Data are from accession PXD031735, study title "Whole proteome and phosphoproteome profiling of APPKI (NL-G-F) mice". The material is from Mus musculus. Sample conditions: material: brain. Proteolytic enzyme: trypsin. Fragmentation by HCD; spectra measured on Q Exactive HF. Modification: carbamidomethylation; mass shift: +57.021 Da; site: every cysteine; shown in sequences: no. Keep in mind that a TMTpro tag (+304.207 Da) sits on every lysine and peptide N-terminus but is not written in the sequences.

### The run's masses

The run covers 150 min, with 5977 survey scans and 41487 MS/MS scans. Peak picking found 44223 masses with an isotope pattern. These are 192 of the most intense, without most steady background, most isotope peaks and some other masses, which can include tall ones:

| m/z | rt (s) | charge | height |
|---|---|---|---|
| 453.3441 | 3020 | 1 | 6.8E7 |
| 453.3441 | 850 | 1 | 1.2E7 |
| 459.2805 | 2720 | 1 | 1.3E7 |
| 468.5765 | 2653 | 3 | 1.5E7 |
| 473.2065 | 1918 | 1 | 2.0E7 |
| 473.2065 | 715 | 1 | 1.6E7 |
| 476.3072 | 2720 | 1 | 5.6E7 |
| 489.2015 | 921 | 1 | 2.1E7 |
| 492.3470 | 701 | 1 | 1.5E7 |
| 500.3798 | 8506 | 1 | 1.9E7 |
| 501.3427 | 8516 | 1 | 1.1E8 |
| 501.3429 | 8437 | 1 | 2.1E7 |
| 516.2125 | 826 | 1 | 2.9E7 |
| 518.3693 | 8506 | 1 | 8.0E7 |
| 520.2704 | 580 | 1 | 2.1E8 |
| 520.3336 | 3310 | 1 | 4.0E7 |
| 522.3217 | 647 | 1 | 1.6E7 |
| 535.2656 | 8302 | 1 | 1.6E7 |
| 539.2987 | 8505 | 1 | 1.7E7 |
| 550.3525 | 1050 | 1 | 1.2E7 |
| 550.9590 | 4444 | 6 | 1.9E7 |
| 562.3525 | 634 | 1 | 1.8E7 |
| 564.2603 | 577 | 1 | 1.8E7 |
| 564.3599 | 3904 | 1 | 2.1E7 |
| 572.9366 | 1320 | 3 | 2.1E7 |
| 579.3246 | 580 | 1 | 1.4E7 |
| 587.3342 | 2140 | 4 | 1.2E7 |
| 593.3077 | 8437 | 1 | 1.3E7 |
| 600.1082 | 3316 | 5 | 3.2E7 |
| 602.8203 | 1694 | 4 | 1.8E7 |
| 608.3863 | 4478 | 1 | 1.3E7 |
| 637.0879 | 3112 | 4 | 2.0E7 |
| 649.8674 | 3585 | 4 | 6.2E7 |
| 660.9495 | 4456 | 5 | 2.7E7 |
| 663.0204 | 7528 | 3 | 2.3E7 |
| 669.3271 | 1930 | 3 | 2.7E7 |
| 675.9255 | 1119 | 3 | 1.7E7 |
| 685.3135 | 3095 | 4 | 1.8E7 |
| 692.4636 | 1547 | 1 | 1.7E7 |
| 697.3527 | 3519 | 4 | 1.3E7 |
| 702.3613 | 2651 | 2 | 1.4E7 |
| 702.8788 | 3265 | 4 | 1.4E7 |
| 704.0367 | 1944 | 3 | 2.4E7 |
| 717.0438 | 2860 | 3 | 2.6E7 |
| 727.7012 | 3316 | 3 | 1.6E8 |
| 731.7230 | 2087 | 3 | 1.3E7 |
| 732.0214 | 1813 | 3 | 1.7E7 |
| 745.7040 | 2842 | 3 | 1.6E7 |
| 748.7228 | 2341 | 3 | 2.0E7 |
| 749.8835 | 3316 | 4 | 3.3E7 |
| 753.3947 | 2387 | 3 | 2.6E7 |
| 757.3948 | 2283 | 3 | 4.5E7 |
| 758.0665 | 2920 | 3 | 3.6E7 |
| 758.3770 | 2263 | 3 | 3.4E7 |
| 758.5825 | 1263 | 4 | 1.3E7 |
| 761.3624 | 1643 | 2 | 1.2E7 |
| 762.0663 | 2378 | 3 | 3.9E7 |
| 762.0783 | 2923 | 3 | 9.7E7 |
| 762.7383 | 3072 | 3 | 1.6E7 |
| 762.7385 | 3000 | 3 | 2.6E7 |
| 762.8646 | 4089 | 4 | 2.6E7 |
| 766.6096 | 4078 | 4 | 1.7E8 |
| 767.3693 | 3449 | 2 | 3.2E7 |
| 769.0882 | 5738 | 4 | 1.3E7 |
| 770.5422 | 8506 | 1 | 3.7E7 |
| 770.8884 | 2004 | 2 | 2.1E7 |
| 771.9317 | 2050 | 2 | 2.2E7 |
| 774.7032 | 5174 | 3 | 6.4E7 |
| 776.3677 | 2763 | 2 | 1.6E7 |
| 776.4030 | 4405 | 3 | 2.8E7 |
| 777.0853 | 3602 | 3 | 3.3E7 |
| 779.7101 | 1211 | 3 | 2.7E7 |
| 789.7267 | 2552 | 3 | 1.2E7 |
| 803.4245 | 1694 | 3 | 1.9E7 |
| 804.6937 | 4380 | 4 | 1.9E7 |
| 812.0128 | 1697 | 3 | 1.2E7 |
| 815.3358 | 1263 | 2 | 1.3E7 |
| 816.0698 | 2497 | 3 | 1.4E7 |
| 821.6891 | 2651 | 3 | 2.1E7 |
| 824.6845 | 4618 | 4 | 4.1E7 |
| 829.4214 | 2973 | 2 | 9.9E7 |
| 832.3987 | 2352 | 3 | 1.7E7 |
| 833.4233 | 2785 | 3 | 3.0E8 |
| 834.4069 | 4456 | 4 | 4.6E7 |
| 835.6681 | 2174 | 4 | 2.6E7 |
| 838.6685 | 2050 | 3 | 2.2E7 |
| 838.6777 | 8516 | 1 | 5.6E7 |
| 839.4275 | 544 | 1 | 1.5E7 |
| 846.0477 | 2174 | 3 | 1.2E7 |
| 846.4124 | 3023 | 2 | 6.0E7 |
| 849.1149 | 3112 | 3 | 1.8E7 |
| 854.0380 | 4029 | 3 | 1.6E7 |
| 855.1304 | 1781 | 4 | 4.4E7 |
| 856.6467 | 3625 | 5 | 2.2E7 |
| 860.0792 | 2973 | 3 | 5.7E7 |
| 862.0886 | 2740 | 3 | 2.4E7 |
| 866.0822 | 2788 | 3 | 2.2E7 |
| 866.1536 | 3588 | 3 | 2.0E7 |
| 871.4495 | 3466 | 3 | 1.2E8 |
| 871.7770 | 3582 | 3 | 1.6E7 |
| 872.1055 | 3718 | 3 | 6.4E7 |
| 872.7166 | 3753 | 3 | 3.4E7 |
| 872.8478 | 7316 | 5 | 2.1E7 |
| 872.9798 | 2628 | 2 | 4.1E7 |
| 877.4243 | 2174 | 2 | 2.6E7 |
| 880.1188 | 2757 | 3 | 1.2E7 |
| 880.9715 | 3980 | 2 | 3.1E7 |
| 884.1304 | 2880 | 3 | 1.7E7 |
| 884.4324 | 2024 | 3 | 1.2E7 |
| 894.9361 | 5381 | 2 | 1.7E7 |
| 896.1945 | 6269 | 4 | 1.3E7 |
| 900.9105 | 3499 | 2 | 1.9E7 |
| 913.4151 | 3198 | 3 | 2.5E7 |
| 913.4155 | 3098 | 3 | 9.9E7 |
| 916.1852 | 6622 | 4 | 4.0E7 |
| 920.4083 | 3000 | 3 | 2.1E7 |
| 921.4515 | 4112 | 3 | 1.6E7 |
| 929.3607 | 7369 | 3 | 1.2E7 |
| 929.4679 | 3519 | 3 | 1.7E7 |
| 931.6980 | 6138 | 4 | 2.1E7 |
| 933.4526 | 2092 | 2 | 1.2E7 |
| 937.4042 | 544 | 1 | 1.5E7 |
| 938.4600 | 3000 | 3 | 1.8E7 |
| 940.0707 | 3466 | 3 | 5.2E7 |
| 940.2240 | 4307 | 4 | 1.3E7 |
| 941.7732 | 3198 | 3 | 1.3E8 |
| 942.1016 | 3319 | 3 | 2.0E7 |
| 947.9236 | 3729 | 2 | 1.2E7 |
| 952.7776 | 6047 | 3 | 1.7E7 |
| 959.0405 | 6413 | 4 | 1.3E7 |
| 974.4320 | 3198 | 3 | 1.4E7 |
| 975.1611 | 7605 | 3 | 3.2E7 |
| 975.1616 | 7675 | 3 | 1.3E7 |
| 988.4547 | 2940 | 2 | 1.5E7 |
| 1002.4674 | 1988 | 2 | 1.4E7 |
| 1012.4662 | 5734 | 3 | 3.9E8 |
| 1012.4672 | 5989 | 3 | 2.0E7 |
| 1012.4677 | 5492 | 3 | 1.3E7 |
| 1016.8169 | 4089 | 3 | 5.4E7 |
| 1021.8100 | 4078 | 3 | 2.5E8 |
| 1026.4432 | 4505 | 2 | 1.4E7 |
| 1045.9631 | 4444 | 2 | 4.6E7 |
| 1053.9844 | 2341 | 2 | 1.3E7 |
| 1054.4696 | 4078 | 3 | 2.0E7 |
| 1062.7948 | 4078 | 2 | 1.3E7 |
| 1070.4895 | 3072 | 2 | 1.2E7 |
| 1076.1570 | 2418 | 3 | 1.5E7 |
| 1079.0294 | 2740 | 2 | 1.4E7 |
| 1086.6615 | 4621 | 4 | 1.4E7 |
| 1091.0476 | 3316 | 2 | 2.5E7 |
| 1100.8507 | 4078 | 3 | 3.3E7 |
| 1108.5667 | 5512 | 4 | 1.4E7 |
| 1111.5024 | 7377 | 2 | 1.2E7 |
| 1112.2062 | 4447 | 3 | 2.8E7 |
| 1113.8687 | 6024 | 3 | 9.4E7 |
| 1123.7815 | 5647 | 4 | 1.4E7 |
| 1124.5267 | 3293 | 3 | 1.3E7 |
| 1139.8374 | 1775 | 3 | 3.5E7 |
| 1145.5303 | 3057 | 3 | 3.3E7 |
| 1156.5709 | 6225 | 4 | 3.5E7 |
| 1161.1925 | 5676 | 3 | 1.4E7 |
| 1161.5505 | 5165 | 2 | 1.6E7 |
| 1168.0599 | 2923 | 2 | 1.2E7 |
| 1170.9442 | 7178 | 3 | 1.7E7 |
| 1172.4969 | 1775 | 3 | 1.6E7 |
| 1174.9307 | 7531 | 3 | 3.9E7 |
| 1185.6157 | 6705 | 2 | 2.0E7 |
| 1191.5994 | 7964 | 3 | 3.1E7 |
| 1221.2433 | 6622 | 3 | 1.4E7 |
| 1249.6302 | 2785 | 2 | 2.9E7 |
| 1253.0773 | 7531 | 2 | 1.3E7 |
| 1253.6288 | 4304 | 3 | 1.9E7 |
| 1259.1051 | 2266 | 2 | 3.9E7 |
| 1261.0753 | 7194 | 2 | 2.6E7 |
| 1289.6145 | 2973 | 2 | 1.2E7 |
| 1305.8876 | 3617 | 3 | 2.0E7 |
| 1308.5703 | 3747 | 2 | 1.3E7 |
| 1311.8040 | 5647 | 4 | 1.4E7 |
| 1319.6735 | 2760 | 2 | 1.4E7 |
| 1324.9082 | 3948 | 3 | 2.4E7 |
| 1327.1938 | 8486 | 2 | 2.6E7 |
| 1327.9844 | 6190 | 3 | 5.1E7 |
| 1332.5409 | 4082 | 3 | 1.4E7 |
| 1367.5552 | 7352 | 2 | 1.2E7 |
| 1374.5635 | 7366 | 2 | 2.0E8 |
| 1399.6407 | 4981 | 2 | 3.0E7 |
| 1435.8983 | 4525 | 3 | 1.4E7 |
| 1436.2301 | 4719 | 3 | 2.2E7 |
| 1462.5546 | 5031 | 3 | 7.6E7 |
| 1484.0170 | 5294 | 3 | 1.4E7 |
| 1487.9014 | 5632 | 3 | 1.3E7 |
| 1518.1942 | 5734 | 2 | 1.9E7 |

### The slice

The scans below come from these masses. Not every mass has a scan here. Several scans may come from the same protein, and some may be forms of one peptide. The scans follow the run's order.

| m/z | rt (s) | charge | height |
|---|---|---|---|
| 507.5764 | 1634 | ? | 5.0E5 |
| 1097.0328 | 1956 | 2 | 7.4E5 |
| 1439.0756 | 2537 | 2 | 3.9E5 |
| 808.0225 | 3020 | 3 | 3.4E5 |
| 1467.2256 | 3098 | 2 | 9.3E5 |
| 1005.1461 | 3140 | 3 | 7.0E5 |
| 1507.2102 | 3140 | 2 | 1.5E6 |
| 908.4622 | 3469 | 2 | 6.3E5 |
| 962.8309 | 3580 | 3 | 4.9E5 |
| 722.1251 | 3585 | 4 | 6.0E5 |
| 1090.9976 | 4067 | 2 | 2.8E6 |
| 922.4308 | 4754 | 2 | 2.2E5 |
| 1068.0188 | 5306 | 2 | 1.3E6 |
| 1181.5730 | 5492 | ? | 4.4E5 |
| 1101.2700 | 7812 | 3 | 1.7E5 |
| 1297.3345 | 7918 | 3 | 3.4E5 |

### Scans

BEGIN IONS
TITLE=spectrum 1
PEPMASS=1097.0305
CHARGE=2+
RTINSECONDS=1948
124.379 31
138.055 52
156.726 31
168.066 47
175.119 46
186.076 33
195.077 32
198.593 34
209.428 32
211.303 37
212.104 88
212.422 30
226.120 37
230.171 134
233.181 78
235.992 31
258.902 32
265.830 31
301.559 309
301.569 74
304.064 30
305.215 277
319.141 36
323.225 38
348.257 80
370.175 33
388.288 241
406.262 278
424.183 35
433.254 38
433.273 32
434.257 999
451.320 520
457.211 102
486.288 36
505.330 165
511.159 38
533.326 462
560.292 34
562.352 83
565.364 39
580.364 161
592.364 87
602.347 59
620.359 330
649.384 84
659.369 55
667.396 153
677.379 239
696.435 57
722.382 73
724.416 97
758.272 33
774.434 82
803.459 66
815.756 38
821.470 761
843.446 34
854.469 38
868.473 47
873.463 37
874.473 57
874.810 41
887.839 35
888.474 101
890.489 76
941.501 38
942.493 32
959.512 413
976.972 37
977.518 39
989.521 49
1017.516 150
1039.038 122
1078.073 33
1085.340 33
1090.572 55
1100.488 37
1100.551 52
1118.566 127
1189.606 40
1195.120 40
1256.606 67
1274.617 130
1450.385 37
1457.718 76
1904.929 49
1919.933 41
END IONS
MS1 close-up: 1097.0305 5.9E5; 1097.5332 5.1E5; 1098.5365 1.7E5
Assignment: EVSGPNETSS[Phospho]PGSEK
Posterior probability: 98%
What each peak is:
434.26,b1
821.47,y5
451.32,y1
533.33,b2
620.36,b3
406.26,a1
305.22,tag ion
677.38,b4
505.33,a2
580.36,y2
667.40,y3
1017.52,b7
1274.62,b10-H3PO4
1118.57,b8
888.47,b6
724.42,y4
212.10,int. PN
592.36,a3
649.38,y3-H2O
562.35,y2-H2O
774.43,b5
890.49,y6-H3PO4
803.46,y5-H2O
602.35,b3-H2O
1090.57,a8
659.37,b4-H2O
1100.55,b8-H2O
989.52,a7
977.52,y7-H3PO4

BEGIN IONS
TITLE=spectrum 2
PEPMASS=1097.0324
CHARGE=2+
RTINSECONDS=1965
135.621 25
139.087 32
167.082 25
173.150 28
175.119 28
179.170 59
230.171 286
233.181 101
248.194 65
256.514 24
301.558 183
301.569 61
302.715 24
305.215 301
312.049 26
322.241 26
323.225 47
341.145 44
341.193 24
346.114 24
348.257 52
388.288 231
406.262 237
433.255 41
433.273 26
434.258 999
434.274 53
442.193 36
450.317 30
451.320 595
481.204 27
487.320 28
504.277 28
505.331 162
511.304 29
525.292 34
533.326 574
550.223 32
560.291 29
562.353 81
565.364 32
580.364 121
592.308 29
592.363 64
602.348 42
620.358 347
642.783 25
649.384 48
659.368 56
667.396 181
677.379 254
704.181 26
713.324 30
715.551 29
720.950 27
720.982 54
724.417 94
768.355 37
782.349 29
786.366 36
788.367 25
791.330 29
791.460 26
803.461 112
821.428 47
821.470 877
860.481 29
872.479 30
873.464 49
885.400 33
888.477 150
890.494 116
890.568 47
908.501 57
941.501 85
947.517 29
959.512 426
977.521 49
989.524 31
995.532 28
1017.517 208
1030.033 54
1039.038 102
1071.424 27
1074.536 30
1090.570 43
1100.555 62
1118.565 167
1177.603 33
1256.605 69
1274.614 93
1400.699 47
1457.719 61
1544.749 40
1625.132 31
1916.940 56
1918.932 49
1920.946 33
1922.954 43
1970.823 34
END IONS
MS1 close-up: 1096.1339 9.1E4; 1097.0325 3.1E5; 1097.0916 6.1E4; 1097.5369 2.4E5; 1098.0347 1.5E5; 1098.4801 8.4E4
Same precursor as scan 1 and at about the same time. The peaks in common include that scan's b6, b7, b8, y1, y2, y3, y4 and y5.
Assignment: EVSGPNETSS[Phospho]PGSEK
Posterior probability: 50%
Alternatives: EVSGPNETS[Phospho]SPGSEK 35%; EVSGPNET[Phospho]SSPGSEK 10%
Localization is not certain.
What each peak is (first sequence):
434.26,b1
821.47,y5
451.32,y1
533.33,b2
620.36,b3
305.22,tag ion
677.38,b4
406.26,a1
1017.52,b7
667.40,y3
1118.57,b8
505.33,a2
888.48,b6
580.36,y2
890.49,y6-H3PO4
803.46,y5-H2O
724.42,y4
1274.61,b10-H3PO4
562.35,y2-H2O
592.36,a3
1100.56,b8-H2O
659.37,b4-H2O
977.52,y7-H3PO4
649.38,y3-H2O
341.15,int. PNE
1090.57,a8
602.35,b3-H2O
442.19,int. PNET
989.52,a7
860.48,a6

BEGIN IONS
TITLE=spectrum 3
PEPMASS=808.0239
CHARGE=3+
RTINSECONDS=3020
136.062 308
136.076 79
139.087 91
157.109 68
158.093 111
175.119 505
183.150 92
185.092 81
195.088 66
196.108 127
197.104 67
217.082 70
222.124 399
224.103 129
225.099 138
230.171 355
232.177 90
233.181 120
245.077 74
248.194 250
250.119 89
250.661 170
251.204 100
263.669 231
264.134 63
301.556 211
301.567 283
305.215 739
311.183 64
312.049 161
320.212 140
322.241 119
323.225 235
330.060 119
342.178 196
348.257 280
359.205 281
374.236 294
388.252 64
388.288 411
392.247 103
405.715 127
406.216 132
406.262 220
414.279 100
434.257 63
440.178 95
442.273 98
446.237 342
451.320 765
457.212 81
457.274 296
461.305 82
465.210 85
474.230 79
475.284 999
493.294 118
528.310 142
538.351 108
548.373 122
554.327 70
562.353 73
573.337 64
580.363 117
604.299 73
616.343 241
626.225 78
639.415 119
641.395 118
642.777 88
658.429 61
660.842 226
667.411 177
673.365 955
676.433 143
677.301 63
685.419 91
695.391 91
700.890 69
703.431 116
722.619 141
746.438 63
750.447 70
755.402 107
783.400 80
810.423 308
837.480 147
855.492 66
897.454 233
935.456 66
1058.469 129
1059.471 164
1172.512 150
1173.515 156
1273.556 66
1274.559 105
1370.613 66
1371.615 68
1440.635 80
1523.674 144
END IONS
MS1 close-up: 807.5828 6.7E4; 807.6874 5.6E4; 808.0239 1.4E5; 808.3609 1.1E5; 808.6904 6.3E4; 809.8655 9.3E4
Assignment: TSPLT[Phospho]S[Phospho]PTN[Deamidated]CSHGGLSPSR at M+1
Posterior probability: 90%
What each peak is:
475.28,b2-H2O
673.37,y7
305.22,tag ion
175.12,y1
446.24,y4
810.42,y8
359.21,y3
616.34,y6
897.45,y9
406.26,b1
342.18,y3-NH3
1173.52,y11 M+1
1172.51,y11
406.22,y8(2+) M+1
405.72,y8(2+)
493.29,b2
703.43,b4
158.09,y1-NH3
1274.56,y12 M+1
685.42,b4-H2O
562.35,a3
1371.62,y13 M+1
157.11,y1-H2O
1273.56,y12
1370.61,y13
677.30,y13-NH3(2+)

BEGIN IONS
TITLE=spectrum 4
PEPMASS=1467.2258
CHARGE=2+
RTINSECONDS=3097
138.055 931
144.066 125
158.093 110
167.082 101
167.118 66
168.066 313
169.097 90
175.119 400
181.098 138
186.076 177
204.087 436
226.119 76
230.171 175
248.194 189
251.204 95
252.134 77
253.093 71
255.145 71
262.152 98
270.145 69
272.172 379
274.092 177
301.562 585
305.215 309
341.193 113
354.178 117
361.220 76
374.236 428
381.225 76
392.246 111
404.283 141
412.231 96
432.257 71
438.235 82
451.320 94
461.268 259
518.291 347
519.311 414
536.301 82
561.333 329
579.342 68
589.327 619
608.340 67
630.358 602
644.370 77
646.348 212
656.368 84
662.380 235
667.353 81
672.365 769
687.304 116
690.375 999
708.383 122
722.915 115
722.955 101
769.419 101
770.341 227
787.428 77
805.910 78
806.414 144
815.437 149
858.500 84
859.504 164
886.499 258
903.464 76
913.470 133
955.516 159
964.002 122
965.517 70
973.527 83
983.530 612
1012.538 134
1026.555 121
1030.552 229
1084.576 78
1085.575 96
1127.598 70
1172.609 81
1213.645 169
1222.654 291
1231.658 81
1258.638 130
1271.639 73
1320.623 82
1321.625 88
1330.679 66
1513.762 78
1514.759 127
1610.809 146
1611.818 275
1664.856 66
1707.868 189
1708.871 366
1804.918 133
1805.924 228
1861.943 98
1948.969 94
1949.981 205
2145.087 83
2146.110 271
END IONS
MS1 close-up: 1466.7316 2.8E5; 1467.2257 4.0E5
Assignment: SS[Phospho]GATPVSGPPPPSASSTPAGQPTAVSR at M+1
Posterior probability: 65%
Alternatives: S[Phospho]SGATPVSGPPPPSASSTPAGQPTAVSR at M+1 35%
Localization is not certain.
What each peak is (first sequence):
690.38,b5-H3PO4
589.33,b4-H3PO4
983.53,y10
630.36,y6
175.12,y1
1708.87,y18 M+1
518.29,b3-H3PO4
305.22,tag ion
1611.82,y17 M+1
461.27,b2-H3PO4
886.50,b7-H3PO4
1030.55,b9-H3PO4
1805.92,y19 M+1
770.34,b5-H2O
1949.98,y21 M+1
1707.87,y18
815.44,y8
1610.81,y17
806.41,y17(2+) M+1
1804.92,y19
1258.64,y13
1514.76,y16 M+1
354.18,int. PAGQ
687.30,b4
392.25,b1
158.09,y1-NH3
1861.94,y20
262.15,y2
1085.58,y11 M+1
1948.97,y21
973.53,b8-H3PO4
2145.09,y23
438.24,int. PVSGP
1084.58,y11
805.91,y17(2+)
1513.76,y16
252.13,int. GPP
787.43,b6-H3PO4
226.12,int. PAG
361.22,y3
432.26,y4
1127.60,b10-H3PO4
965.52,y10-H2O
270.15,int. ATP

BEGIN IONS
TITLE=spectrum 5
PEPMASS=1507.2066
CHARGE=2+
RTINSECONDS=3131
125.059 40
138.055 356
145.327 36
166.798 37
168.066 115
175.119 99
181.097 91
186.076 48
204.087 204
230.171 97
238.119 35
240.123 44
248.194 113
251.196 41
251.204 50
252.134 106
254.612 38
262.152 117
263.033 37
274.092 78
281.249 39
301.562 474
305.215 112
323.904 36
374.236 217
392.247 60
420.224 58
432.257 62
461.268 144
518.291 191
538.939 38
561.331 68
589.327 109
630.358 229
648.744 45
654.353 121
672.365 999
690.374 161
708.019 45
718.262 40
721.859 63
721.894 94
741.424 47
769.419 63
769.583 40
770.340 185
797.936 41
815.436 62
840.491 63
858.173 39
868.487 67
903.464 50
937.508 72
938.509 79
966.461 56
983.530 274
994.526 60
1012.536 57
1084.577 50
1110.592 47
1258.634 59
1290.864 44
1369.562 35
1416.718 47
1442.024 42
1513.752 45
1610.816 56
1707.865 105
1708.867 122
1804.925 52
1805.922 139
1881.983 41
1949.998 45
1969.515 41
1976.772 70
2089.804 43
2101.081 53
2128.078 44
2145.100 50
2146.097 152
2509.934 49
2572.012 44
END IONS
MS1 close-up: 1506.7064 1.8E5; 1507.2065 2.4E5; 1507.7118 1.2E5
Assignment: SS[Phospho]GAT[Phospho]PVSGPPPPSASSTPAGQPTAVSR at M+1
Posterior probability: 65%
Alternatives: S[Phospho]SGAT[Phospho]PVSGPPPPSASSTPAGQPTAVSR at M+1 30%
Localization is not certain.
What each peak is (first sequence):
983.53,y10
630.36,y6
518.29,b3-H3PO4
770.34,b5-H3PO4
2146.10,y23 M+1
461.27,b2-H3PO4
1805.92,y19 M+1
1708.87,y18 M+1
262.15,y2
305.22,tag ion
589.33,b4-H3PO4
252.13,int. GPP
1707.87,y18
175.12,y1
432.26,y4
815.44,y8
392.25,b1
1258.63,y13
966.46,b7-H3PO4
1610.82,y17
1804.93,y19
1084.58,y11
2145.10,y23
1416.72,y15
1513.75,y16
2128.08,y23-NH3

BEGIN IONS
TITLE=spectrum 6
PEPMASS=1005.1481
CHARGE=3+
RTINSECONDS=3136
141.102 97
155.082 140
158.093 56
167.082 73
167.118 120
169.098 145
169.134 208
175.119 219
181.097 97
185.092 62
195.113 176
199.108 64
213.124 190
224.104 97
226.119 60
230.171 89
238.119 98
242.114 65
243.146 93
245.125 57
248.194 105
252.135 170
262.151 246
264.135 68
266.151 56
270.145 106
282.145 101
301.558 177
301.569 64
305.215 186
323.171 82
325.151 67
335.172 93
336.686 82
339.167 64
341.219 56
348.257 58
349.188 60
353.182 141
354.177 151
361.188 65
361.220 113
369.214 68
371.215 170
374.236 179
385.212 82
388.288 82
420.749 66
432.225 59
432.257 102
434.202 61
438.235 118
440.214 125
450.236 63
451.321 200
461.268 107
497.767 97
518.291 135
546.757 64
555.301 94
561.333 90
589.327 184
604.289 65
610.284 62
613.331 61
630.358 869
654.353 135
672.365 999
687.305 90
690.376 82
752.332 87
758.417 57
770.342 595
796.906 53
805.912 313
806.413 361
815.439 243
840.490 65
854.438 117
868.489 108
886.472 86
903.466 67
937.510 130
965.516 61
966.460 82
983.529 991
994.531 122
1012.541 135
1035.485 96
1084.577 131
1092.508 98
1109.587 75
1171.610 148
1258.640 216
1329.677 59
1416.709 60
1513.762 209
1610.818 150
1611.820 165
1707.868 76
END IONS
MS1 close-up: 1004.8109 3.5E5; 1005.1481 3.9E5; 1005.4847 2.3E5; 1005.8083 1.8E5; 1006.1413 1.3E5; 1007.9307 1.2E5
Assignment: S[Phospho]SGAT[Phospho]PVSGPPPPSASSTPAGQPTAVSR at M+1
Posterior probability: 60%
Alternatives: SS[Phospho]GAT[Phospho]PVSGPPPPSASSTPAGQPTAVSR at M+1 25%
Localization is not certain.
What each peak is (first sequence):
983.53,y10
630.36,y6
770.34,b5-H3PO4
806.41,y17(2+) M+1
805.91,y17(2+)
262.15,y2
815.44,y8
175.12,y1
1258.64,y13
1513.76,y16
305.22,tag ion
589.33,b4-H3PO4
195.11,int. PP
252.14,int. GPP
1611.82,y17 M+1
354.18,int. PAGQ
1610.82,y17
1171.61,y12
169.10,int. PA
353.18,int. PPSA
155.08,int. GP
518.29,b3-H3PO4
1084.58,y11
440.21,int. PPSAS
167.12,int. PP-CO
438.24,int. PVSGP
854.44,y18(2+)
361.22,y3
461.27,b2-H3PO4
270.15,int. TPA
432.26,y4
282.15,int. PPS
141.10,int. PA-CO
224.10,int. SGP-H2O
181.10,int. TP-H2O
687.31,b4
886.47,y9
966.46,b7-H3PO4
1707.87,y18
167.08,int. PS-H2O
369.21,int. PTAV
264.14,int. PPS-H2O
242.11,int. SGP
339.17,int. SGPP
199.11,int. TP
450.24,int. PPPSA
185.09,int. PS
965.52,y10-H2O
613.33,y6-NH3
1416.71,y15
349.19,int. GPPP
226.12,int. QP
1329.68,y14
245.13,y2-NH3
758.42,y7
158.09,y1-NH3
796.91,y17-H2O(2+)

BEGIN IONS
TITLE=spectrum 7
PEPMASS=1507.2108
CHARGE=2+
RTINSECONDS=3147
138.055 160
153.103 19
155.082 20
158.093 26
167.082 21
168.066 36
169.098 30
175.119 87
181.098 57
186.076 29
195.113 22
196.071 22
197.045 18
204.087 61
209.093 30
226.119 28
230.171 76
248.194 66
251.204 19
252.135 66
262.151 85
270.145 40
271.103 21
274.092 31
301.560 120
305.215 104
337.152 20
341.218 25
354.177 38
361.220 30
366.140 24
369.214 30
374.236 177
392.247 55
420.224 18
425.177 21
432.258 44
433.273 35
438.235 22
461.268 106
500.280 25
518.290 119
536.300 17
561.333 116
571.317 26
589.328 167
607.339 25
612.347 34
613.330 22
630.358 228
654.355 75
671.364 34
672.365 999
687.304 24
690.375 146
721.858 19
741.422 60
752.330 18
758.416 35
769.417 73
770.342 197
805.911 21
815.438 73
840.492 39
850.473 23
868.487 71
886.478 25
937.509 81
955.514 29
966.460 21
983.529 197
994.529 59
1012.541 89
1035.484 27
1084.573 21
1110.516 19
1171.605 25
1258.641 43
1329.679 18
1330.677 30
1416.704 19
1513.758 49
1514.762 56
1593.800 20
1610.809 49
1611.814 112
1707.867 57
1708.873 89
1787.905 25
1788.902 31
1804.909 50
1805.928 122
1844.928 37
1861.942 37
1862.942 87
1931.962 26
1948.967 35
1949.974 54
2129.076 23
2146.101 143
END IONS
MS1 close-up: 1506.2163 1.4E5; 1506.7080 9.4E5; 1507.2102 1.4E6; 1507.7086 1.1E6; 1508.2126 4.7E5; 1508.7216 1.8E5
Assignment: SS[Phospho]GAT[Phospho]PVSGPPPPSASSTPAGQPTAVSR at M+1
Posterior probability: 75%
Alternatives: S[Phospho]SGAT[Phospho]PVSGPPPPSASSTPAGQPTAVSR at M+1 15%; SS[Phospho]GATPVS[Phospho]GPPPPSASSTPAGQPTAVSR at M+1 5%
Localization is not certain.
What each peak is (first sequence):
630.36,y6
770.34,b5-H3PO4
983.53,y10
589.33,b4-H3PO4
1805.93,y19 M+1
518.29,b3-H3PO4
1611.81,y17 M+1
461.27,b2-H3PO4
305.22,tag ion
1708.87,y18 M+1
1862.94,y20 M+1
175.12,y1
262.15,y2
815.44,y8
252.14,int. GPP
1707.87,y18
1514.76,y16 M+1
392.25,b1
1949.97,y21 M+1
1804.91,y19
1513.76,y16
1610.81,y17
432.26,y4
1258.64,y13
270.15,int. TPA
354.18,int. PAGQ
1861.94,y20
1844.93,y20-NH3
758.42,y7
1948.97,y21
612.35,y6-H2O
1788.90,y19-NH3 M+1
361.22,y3
1330.68,y14 M+1
369.21,int. PTAV
226.12,int. PAG
158.09,y1-NH3
1931.96,y21-NH3
1171.61,y12
1787.91,y19-NH3
886.48,y9
687.30,b4
438.24,int. PVSGP
613.33,y6-NH3
805.91,y17(2+)
966.46,b7-H3PO4
1084.57,y11
1593.80,y17-NH3
1110.52,b9-H3PO4
1416.70,y15
1329.68,y14

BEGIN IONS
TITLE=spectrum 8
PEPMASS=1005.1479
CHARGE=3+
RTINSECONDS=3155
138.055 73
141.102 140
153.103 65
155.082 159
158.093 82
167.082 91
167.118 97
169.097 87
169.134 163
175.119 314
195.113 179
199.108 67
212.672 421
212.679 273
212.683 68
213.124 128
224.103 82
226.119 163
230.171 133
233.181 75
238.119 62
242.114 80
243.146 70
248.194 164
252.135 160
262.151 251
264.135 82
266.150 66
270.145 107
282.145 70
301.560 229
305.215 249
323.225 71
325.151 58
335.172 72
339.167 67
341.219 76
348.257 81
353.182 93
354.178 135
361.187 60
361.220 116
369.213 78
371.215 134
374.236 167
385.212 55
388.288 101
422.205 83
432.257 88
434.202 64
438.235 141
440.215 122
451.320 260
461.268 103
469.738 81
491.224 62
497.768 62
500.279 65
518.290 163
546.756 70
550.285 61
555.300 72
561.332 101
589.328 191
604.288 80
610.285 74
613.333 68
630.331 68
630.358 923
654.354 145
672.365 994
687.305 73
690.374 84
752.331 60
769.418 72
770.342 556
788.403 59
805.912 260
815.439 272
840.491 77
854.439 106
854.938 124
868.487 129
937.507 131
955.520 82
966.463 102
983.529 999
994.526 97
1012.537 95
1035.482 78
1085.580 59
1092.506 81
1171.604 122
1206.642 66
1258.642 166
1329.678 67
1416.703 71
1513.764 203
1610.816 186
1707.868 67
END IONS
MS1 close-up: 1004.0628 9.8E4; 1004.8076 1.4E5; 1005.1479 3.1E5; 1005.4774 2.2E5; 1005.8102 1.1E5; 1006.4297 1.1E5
Assignment: S[Phospho]SGAT[Phospho]PVSGPPPPSASSTPAGQPTAVSR at M+1
Posterior probability: 70%
Alternatives: SS[Phospho]GAT[Phospho]PVSGPPPPSASSTPAGQPTAVSR at M+1 20%
Localization is not certain.
What each peak is (first sequence):
983.53,y10
630.36,y6
770.34,b5-H3PO4
175.12,y1
815.44,y8
805.91,y17(2+)
262.15,y2
305.22,tag ion
1513.76,y16
589.33,b4-H3PO4
1610.82,y17
1258.64,y13
226.12,int. PAG
518.29,b3-H3PO4
252.14,int. GPP
438.24,int. PVSGP
354.18,int. PAGQ
854.94,y18(2+) M+1
440.22,int. PPSAS
1171.60,y12
361.22,y3
270.15,int. TPA
854.44,y18(2+)
461.27,b2-H3PO4
966.46,b7-H3PO4
353.18,int. PPSA
432.26,y4
224.10,int. SGP-H2O
158.09,y1-NH3
264.14,int. PPS-H2O
242.11,int. SGP
369.21,int. PTAV
687.31,b4
1416.70,y15
282.15,int. PPS
613.33,y6-NH3
1329.68,y14
1707.87,y18
339.17,int. SGPP

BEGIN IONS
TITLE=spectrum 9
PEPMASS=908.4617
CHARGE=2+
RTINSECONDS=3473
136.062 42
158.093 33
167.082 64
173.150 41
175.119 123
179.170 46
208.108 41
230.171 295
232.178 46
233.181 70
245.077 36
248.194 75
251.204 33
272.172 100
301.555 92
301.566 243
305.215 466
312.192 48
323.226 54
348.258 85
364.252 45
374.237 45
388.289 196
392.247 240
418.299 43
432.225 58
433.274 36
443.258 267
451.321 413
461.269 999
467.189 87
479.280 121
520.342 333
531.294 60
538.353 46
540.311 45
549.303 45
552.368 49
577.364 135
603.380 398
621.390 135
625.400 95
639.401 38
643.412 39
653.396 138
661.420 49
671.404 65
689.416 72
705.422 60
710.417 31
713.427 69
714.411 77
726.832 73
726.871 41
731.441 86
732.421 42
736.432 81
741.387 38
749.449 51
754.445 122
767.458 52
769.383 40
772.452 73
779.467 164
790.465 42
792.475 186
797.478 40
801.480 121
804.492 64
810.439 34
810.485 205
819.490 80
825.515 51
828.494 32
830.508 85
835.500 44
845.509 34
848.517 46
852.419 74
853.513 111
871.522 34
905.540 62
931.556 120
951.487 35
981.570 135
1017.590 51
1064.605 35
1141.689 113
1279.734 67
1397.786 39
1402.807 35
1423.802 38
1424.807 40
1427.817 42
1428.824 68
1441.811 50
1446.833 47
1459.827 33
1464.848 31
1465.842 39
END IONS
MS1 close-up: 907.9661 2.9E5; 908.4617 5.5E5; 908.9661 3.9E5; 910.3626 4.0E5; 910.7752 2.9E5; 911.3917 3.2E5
Assignment: SS[Phospho]PITVQT[Phospho]SK
Posterior probability: 40%
Alternatives: SS[Phospho]PITVQTS[Phospho]K 25%; SSPIT[Phospho]VQT[Phospho]SK 20%; SSPIT[Phospho]VQTS[Phospho]K 10%
Localization is not certain.
What each peak is (first sequence):
461.27,b2-H3PO4
305.22,tag ion
451.32,y1
520.34,y2-H2O
392.25,b1
621.39,y3-H3PO4
852.42,b5-H2O
772.45,b5-H3PO4
671.40,b4-H3PO4
749.45,y4-H3PO4
312.19,int. PIT
848.52,y5-H3PO4
538.35,y2
364.25,a1
769.38,b4
741.39,a4
951.49,b6-H2O
871.52,b6-H3PO4

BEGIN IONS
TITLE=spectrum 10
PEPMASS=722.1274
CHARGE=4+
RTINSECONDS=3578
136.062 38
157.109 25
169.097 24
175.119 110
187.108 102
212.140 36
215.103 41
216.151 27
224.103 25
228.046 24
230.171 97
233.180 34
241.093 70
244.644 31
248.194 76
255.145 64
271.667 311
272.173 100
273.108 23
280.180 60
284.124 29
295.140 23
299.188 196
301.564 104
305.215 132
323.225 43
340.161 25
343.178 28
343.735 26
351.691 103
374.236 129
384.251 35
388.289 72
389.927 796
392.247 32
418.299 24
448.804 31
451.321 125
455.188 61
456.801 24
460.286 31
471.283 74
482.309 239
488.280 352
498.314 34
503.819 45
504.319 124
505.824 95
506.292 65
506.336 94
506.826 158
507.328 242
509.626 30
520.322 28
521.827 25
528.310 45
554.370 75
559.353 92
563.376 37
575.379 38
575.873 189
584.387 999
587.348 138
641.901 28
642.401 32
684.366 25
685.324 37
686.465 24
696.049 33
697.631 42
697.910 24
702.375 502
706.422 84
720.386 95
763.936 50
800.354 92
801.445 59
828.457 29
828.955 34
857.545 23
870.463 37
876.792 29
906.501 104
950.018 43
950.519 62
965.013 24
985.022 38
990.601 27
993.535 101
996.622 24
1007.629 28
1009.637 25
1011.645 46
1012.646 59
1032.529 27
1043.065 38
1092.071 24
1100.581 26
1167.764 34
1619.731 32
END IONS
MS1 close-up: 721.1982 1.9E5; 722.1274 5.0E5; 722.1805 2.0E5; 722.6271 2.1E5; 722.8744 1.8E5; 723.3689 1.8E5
Assignment: S[Phospho]NVDVSSGVEDEDPKRPLPR at M+1
Posterior probability: 99%
What each peak is:
584.39,y7(2+)
389.93,y7(3+)
702.38,b4-H3PO4
488.28,b2-H3PO4
482.31,y4
575.87,y7-NH3(2+)
587.35,b3-H3PO4
305.22,tag ion
175.12,y1
906.50,y13(2+)
187.11,int. VS
993.54,y15(2+)
272.17,y2
800.35,b4
706.42,y9(2+)
471.28,y9(3+)
255.15,y2-NH3
950.52,y14(2+) M+1
801.45,b5-H3PO4
763.94,y10(2+)
950.02,y14(2+)
215.10,int. VD
1043.07,y16(2+)
985.02,y15-NH3(2+)
685.32,b3
828.96,y11(2+) M+1
1167.76,y7
642.40,y8(2+) M+1
1619.73,b13-H3PO4
509.63,y10(3+)
828.46,y11(2+)
641.90,y8(2+)
1032.53,b8-H3PO4
1100.58,y17(2+)
157.11,y1-H2O
686.47,int. PKR
1092.07,y17-NH3(2+)
169.10,int. VS-H2O
697.91,y9-NH3(2+)

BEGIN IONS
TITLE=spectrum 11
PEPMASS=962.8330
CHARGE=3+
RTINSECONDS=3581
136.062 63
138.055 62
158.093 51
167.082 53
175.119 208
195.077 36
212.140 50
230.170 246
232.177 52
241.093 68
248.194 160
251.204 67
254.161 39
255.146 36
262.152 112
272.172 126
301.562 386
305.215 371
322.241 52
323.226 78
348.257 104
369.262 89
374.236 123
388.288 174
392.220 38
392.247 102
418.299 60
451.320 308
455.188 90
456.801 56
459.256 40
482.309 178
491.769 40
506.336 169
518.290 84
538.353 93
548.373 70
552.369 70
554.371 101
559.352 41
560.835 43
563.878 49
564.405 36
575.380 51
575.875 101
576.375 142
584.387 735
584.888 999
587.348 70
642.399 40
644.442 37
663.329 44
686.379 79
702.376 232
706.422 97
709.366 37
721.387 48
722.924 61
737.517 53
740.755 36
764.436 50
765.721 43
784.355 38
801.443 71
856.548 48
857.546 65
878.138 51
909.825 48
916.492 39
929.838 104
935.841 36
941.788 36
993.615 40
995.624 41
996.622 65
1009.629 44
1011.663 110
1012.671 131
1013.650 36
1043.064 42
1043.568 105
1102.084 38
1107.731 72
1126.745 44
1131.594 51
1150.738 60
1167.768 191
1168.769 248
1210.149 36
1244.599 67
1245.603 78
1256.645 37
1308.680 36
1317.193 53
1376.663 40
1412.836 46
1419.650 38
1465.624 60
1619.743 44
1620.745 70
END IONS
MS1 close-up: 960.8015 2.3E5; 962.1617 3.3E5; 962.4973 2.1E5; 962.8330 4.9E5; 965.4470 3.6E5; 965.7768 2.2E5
Assignment: S[Phospho]NVDVSSGVEDEDPKRPLPR at M+2
Posterior probability: 90%
What each peak is:
584.89,y7(2+) M+1
584.39,y7(2+)
305.22,tag ion
1168.77,y7 M+1
702.38,b4-H3PO4
175.12,y1
1167.77,y7
482.31,y4
576.38,y7-NH3(2+) M+1
272.17,y2
1043.57,y16(2+) M+1
575.88,y7-NH3(2+)
706.42,y9(2+)
801.44,b5-H3PO4
587.35,b3-H3PO4
1620.75,b13-H3PO4 M+1
1150.74,y7-NH3
158.09,y1-NH3
1131.59,b9-H3PO4
1619.74,b13-H3PO4
1043.06,y16(2+)
254.16,y2-H2O
255.15,y2-NH3

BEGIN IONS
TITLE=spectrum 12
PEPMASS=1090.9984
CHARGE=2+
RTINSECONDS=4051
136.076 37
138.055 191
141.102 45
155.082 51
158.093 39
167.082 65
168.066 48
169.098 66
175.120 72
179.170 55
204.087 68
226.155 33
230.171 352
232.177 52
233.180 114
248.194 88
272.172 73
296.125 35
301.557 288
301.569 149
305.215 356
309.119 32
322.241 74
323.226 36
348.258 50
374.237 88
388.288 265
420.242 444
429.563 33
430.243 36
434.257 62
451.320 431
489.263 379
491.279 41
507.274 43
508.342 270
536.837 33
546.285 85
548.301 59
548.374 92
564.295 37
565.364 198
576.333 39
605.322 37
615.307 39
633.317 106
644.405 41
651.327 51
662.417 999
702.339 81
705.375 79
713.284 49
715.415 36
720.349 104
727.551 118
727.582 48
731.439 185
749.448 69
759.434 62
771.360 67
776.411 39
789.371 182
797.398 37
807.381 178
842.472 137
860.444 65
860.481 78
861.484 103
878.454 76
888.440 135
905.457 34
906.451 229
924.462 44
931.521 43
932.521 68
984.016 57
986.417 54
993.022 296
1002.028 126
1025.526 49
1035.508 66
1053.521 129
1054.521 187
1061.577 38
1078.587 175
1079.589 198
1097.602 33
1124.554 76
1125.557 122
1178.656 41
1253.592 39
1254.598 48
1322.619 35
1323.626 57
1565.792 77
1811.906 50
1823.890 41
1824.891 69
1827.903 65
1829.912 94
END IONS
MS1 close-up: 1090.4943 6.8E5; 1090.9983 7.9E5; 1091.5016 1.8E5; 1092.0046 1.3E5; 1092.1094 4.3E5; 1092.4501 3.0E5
Assignment: DSGSS[Phospho]SVFAES[Phospho]PGGK at M+1
Posterior probability: 75%
Alternatives: DSGSSS[Phospho]VFAES[Phospho]PGGK at M+1 15%
Localization is not certain.
What each peak is (first sequence):
662.42,y4
420.24,b1
451.32,y1
489.26,b2-H2O
305.22,tag ion
508.34,y2
906.45,b7-H3PO4
565.36,y3
1079.59,y8-H3PO4 M+1
1054.52,b8-H3PO4 M+1
731.44,y5-H3PO4
807.38,b6-H3PO4
1078.59,y8-H3PO4
1053.52,b8-H3PO4
1125.56,b9-H3PO4 M+1
633.32,b4-H2O
720.35,b5-H3PO4
861.48,y6-H3PO4 M+1
546.29,b3-H2O
860.48,y6-H3PO4
1124.55,b9-H3PO4
932.52,y7-H3PO4 M+1
986.42,b7-H2O
651.33,b4
1254.60,b10-H3PO4 M+1
507.27,b2
931.52,y7-H3PO4
644.41,y4-H2O
1253.59,b10-H3PO4
564.30,b3

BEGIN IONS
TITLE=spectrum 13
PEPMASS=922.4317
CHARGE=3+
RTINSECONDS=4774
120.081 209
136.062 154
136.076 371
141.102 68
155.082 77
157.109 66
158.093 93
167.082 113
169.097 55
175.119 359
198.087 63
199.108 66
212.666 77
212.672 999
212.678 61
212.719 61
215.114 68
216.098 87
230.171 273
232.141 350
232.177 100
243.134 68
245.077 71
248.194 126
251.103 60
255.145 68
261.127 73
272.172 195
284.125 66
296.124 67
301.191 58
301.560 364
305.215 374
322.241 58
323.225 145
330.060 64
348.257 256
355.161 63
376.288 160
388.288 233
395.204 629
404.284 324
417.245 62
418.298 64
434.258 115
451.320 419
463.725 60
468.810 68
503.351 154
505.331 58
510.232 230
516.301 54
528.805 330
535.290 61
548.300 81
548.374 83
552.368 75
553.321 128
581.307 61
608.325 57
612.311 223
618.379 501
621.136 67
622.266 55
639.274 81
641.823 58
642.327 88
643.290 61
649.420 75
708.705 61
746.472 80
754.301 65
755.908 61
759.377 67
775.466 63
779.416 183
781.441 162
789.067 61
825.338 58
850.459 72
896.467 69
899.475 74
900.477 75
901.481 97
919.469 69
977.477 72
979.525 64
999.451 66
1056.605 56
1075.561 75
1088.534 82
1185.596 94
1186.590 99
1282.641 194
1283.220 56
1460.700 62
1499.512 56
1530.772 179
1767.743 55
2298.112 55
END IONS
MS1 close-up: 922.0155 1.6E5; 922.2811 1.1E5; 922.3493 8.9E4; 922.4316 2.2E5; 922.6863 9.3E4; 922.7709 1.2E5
Assignment: ARS[Phospho]TGS[Phospho]ASTAGAPPSELFPGPGER at M+1
Posterior probability: 50%
Alternatives: ARS[Phospho]T[Phospho]GSASTAGAPPSELFPGPGER at M+1 25%; ARST[Phospho]GS[Phospho]ASTAGAPPSELFPGPGER at M+1 5%
Localization is not certain.
What each peak is (first sequence):
305.22,tag ion
175.12,y1
348.26,a1
612.31,y6
120.08,immonium F
1282.64,y12
1186.59,y11 M+1
1185.60,y11
158.09,y1-NH3
642.33,y12(2+) M+1
1088.53,y10
759.38,y7
157.11,y1-H2O
463.73,b6-H3PO4(2+)
301.19,b3-H3PO4(2+)
641.82,y12(2+)

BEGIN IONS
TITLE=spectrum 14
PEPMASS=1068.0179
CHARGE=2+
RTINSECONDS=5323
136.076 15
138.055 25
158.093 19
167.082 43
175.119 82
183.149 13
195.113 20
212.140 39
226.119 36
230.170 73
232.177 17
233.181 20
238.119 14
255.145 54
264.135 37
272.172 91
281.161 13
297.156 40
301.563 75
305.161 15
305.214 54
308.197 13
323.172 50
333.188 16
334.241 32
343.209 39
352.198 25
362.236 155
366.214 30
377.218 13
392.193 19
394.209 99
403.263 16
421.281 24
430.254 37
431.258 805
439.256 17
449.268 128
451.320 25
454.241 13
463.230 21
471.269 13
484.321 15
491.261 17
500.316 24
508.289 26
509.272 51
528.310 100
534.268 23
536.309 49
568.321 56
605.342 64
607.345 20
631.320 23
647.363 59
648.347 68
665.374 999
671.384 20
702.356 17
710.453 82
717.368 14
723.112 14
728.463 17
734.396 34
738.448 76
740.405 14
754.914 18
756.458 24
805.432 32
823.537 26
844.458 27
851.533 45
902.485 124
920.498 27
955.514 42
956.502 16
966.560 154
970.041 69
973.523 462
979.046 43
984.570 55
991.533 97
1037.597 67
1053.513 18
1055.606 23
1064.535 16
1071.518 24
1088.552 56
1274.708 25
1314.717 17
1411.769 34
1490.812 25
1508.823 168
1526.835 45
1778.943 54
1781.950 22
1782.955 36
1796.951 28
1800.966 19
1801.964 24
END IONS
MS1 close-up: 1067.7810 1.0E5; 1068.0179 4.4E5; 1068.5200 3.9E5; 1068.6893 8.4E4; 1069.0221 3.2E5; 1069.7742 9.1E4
Assignment: GS[Phospho]PPLLDAPAS[Phospho]PPQAPR
Posterior probability: 99%
What each peak is:
665.37,y6
431.26,b2-H3PO4
973.52,y10-H3PO4
1508.82,y15-H3PO4
362.24,b1
966.56,b7-H3PO4
902.49,y9-H3PO4
528.31,b3-H3PO4
394.21,int. PPQA
272.17,y2
175.12,y1
738.45,b5-H3PO4
648.35,y6-NH3
1037.60,b8-H3PO4
568.32,y5
1088.55,y11-H3PO4
305.21,tag ion
255.15,y2-NH3
323.17,int. PPQ
536.31,int. PPLLD
851.53,b6-H3PO4
297.16,int. PQA
343.21,y3
226.12,int. PQ
1411.77,y14-H3PO4
734.40,y7-H3PO4
334.24,a1
805.43,y8-H3PO4
421.28,int. PPLL
195.11,int. PP
607.35,int. PPLLDA
158.09,y1-NH3
754.91,y15-H3PO4(2+)
439.26,int. PLLD
1314.72,y13-H3PO4
491.26,int. PPQAP
1064.54,b7
454.24,y4-NH3
308.20,int. PPL
471.27,y4

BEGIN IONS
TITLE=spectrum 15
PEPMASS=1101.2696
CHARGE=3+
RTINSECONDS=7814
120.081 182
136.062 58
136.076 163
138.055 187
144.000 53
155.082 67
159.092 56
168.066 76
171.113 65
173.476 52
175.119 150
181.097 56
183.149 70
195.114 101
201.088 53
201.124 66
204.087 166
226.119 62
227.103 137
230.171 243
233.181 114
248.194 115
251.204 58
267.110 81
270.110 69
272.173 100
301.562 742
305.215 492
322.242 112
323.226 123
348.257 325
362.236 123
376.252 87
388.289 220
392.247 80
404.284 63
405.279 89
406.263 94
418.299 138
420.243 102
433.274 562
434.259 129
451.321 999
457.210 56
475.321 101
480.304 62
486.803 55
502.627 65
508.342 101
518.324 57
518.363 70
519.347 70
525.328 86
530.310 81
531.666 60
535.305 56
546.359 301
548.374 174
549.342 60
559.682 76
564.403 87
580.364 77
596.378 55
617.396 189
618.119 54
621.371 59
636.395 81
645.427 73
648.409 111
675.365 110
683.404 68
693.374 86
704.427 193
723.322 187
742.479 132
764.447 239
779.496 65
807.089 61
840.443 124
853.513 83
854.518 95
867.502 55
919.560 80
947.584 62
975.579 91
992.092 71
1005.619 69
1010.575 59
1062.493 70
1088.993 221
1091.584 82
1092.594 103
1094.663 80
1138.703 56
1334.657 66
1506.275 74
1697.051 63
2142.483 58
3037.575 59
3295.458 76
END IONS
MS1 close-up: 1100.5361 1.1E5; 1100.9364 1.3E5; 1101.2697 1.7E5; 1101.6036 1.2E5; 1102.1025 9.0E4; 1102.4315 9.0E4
Assignment: QIASLTGLVQS[Phospho]ALLRGSEPETPSEK at M+2
Posterior probability: 55%
Alternatives: QIASLT[Phospho]GLVQSALLRGSEPETPSEK at M+2 20%; QIASLTGLVQSALLRGS[Phospho]EPETPSEK at M+2 5%
Localization is not certain.
What each peak is (first sequence):
451.32,y1
433.27,b1
305.22,tag ion
546.36,b2
764.45,y4
704.43,b4
617.40,b3
1092.59,y7 M+1
975.58,b7
405.28,a1
1091.58,y7
919.56,b15-H3PO4(2+)
580.36,y2
518.36,a2
947.58,a7

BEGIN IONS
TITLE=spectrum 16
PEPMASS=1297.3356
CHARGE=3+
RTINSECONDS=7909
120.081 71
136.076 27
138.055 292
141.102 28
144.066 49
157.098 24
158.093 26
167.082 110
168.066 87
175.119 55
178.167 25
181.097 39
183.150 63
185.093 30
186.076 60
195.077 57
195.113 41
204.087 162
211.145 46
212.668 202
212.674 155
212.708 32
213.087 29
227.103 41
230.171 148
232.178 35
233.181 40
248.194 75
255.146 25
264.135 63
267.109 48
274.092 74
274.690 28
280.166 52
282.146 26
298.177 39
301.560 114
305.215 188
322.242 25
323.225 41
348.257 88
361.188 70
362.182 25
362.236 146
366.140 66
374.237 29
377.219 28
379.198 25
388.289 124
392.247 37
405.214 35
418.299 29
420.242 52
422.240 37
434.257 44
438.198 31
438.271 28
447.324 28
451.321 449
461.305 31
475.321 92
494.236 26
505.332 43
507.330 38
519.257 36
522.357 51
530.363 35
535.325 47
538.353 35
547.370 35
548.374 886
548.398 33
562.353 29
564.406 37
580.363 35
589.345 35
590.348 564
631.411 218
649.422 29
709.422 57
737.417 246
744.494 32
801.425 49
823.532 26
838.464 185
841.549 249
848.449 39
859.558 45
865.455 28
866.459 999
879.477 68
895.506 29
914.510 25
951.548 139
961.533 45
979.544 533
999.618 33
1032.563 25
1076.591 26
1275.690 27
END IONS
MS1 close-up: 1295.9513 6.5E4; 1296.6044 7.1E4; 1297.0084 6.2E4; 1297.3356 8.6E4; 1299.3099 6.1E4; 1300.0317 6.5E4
Assignment: GLDFEIPPPS[Phospho]PPLNLHELSGPAEGT[Phospho]PLTPK at M+1
Posterior probability: 45%
Alternatives: GLDFEIPPPSPPLNLHELS[Phospho]GPAEGT[Phospho]PLTPK at M+1 20%; GLDFEIPPPS[Phospho]PPLNLHELSGPAEGTPLT[Phospho]PK at M+1 15%; GLDFEIPPPSPPLNLHELS[Phospho]GPAEGTPLT[Phospho]PK at M+1 5%
Localization is not certain.
What each peak is (first sequence):
866.46,b5
548.37,y2
590.35,b3
979.54,b6
451.32,y1
841.55,y5-H2O
737.42,b4
631.41,y3-H2O
305.22,tag ion
838.46,a5
362.24,b1
951.55,a6
475.32,b2
120.08,immonium F
183.15,int. IP-CO
709.42,a4
267.11,int. HE
535.33,int. PPLNL
211.15,int. IP
859.56,y5
961.53,b6-H2O
195.11,int. PP
848.45,b5-H2O
422.24,int. PPLN
530.36,y2-H2O
999.62,y7-H3PO4
744.49,y4-H2O
649.42,y3
562.35,a3
438.27,int. PLNL
274.69,y2(2+)
447.32,a2
494.24,int. NLHE
1076.59,b7

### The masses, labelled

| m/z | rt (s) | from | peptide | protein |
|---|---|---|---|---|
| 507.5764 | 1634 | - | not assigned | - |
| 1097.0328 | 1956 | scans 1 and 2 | EVSGPNETSS[Phospho]PGSEK | Srcin1 |
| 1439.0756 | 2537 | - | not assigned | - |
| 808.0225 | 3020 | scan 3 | TSPLT[Phospho]S[Phospho]PTN[Deamidated]CSHGGLSPSR at M+1 | Clasp1 |
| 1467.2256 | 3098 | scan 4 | SS[Phospho]GATPVSGPPPPSASSTPAGQPTAVSR at M+1 (site uncertain) | Srcin1 |
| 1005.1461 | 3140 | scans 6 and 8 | S[Phospho]SGAT[Phospho]PVSGPPPPSASSTPAGQPTAVSR at M+1 (site uncertain) | Srcin1 |
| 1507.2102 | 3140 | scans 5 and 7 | SS[Phospho]GAT[Phospho]PVSGPPPPSASSTPAGQPTAVSR at M+1 (site uncertain) | Srcin1 |
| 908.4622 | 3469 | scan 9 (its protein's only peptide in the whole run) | SS[Phospho]PITVQT[Phospho]SK (site uncertain) | Ints12 (rests on one peptide) |
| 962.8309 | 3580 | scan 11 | S[Phospho]NVDVSSGVEDEDPKRPLPR at M+2 | Pitpnm3 |
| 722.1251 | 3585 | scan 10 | S[Phospho]NVDVSSGVEDEDPKRPLPR at M+1 | Pitpnm3 |
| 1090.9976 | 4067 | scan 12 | DSGSS[Phospho]SVFAES[Phospho]PGGK at M+1 (site uncertain) | Srcin1 |
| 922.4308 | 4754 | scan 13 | ARS[Phospho]TGS[Phospho]ASTAGAPPSELFPGPGER at M+1 (only a guess) | Srcin1, if the peptide is right |
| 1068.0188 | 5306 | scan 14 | GS[Phospho]PPLLDAPAS[Phospho]PPQAPR | Pitpnm3 |
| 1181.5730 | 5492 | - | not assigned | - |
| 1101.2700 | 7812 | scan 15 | QIASLTGLVQS[Phospho]ALLRGSEPETPSEK at M+2 (site uncertain) | Srcin1 |
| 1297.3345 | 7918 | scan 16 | GLDFEIPPPS[Phospho]PPLNLHELSGPAEGT[Phospho]PLTPK at M+1 (site uncertain) | Srcin1 |

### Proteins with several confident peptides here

- Scans 1, 2, 4, 5, 6, 7, 8, 12, 15 and 16: 5 peptides of SRC kinase signaling inhibitor 1 (Srcin1, Q9QWI6). These scans cover residues 578-592, 642-666, 687-714, 924-953 and 1213-1227 of its 1250 residues. Scan 13 may belong here too.
- Scans 10, 11 and 14: 2 peptides of Membrane-associated phosphatidylinositol transfer protein 3 (Pitpnm3, Q3UHE1). These scans cover residues 321-340 and 494-510 of its 974 residues.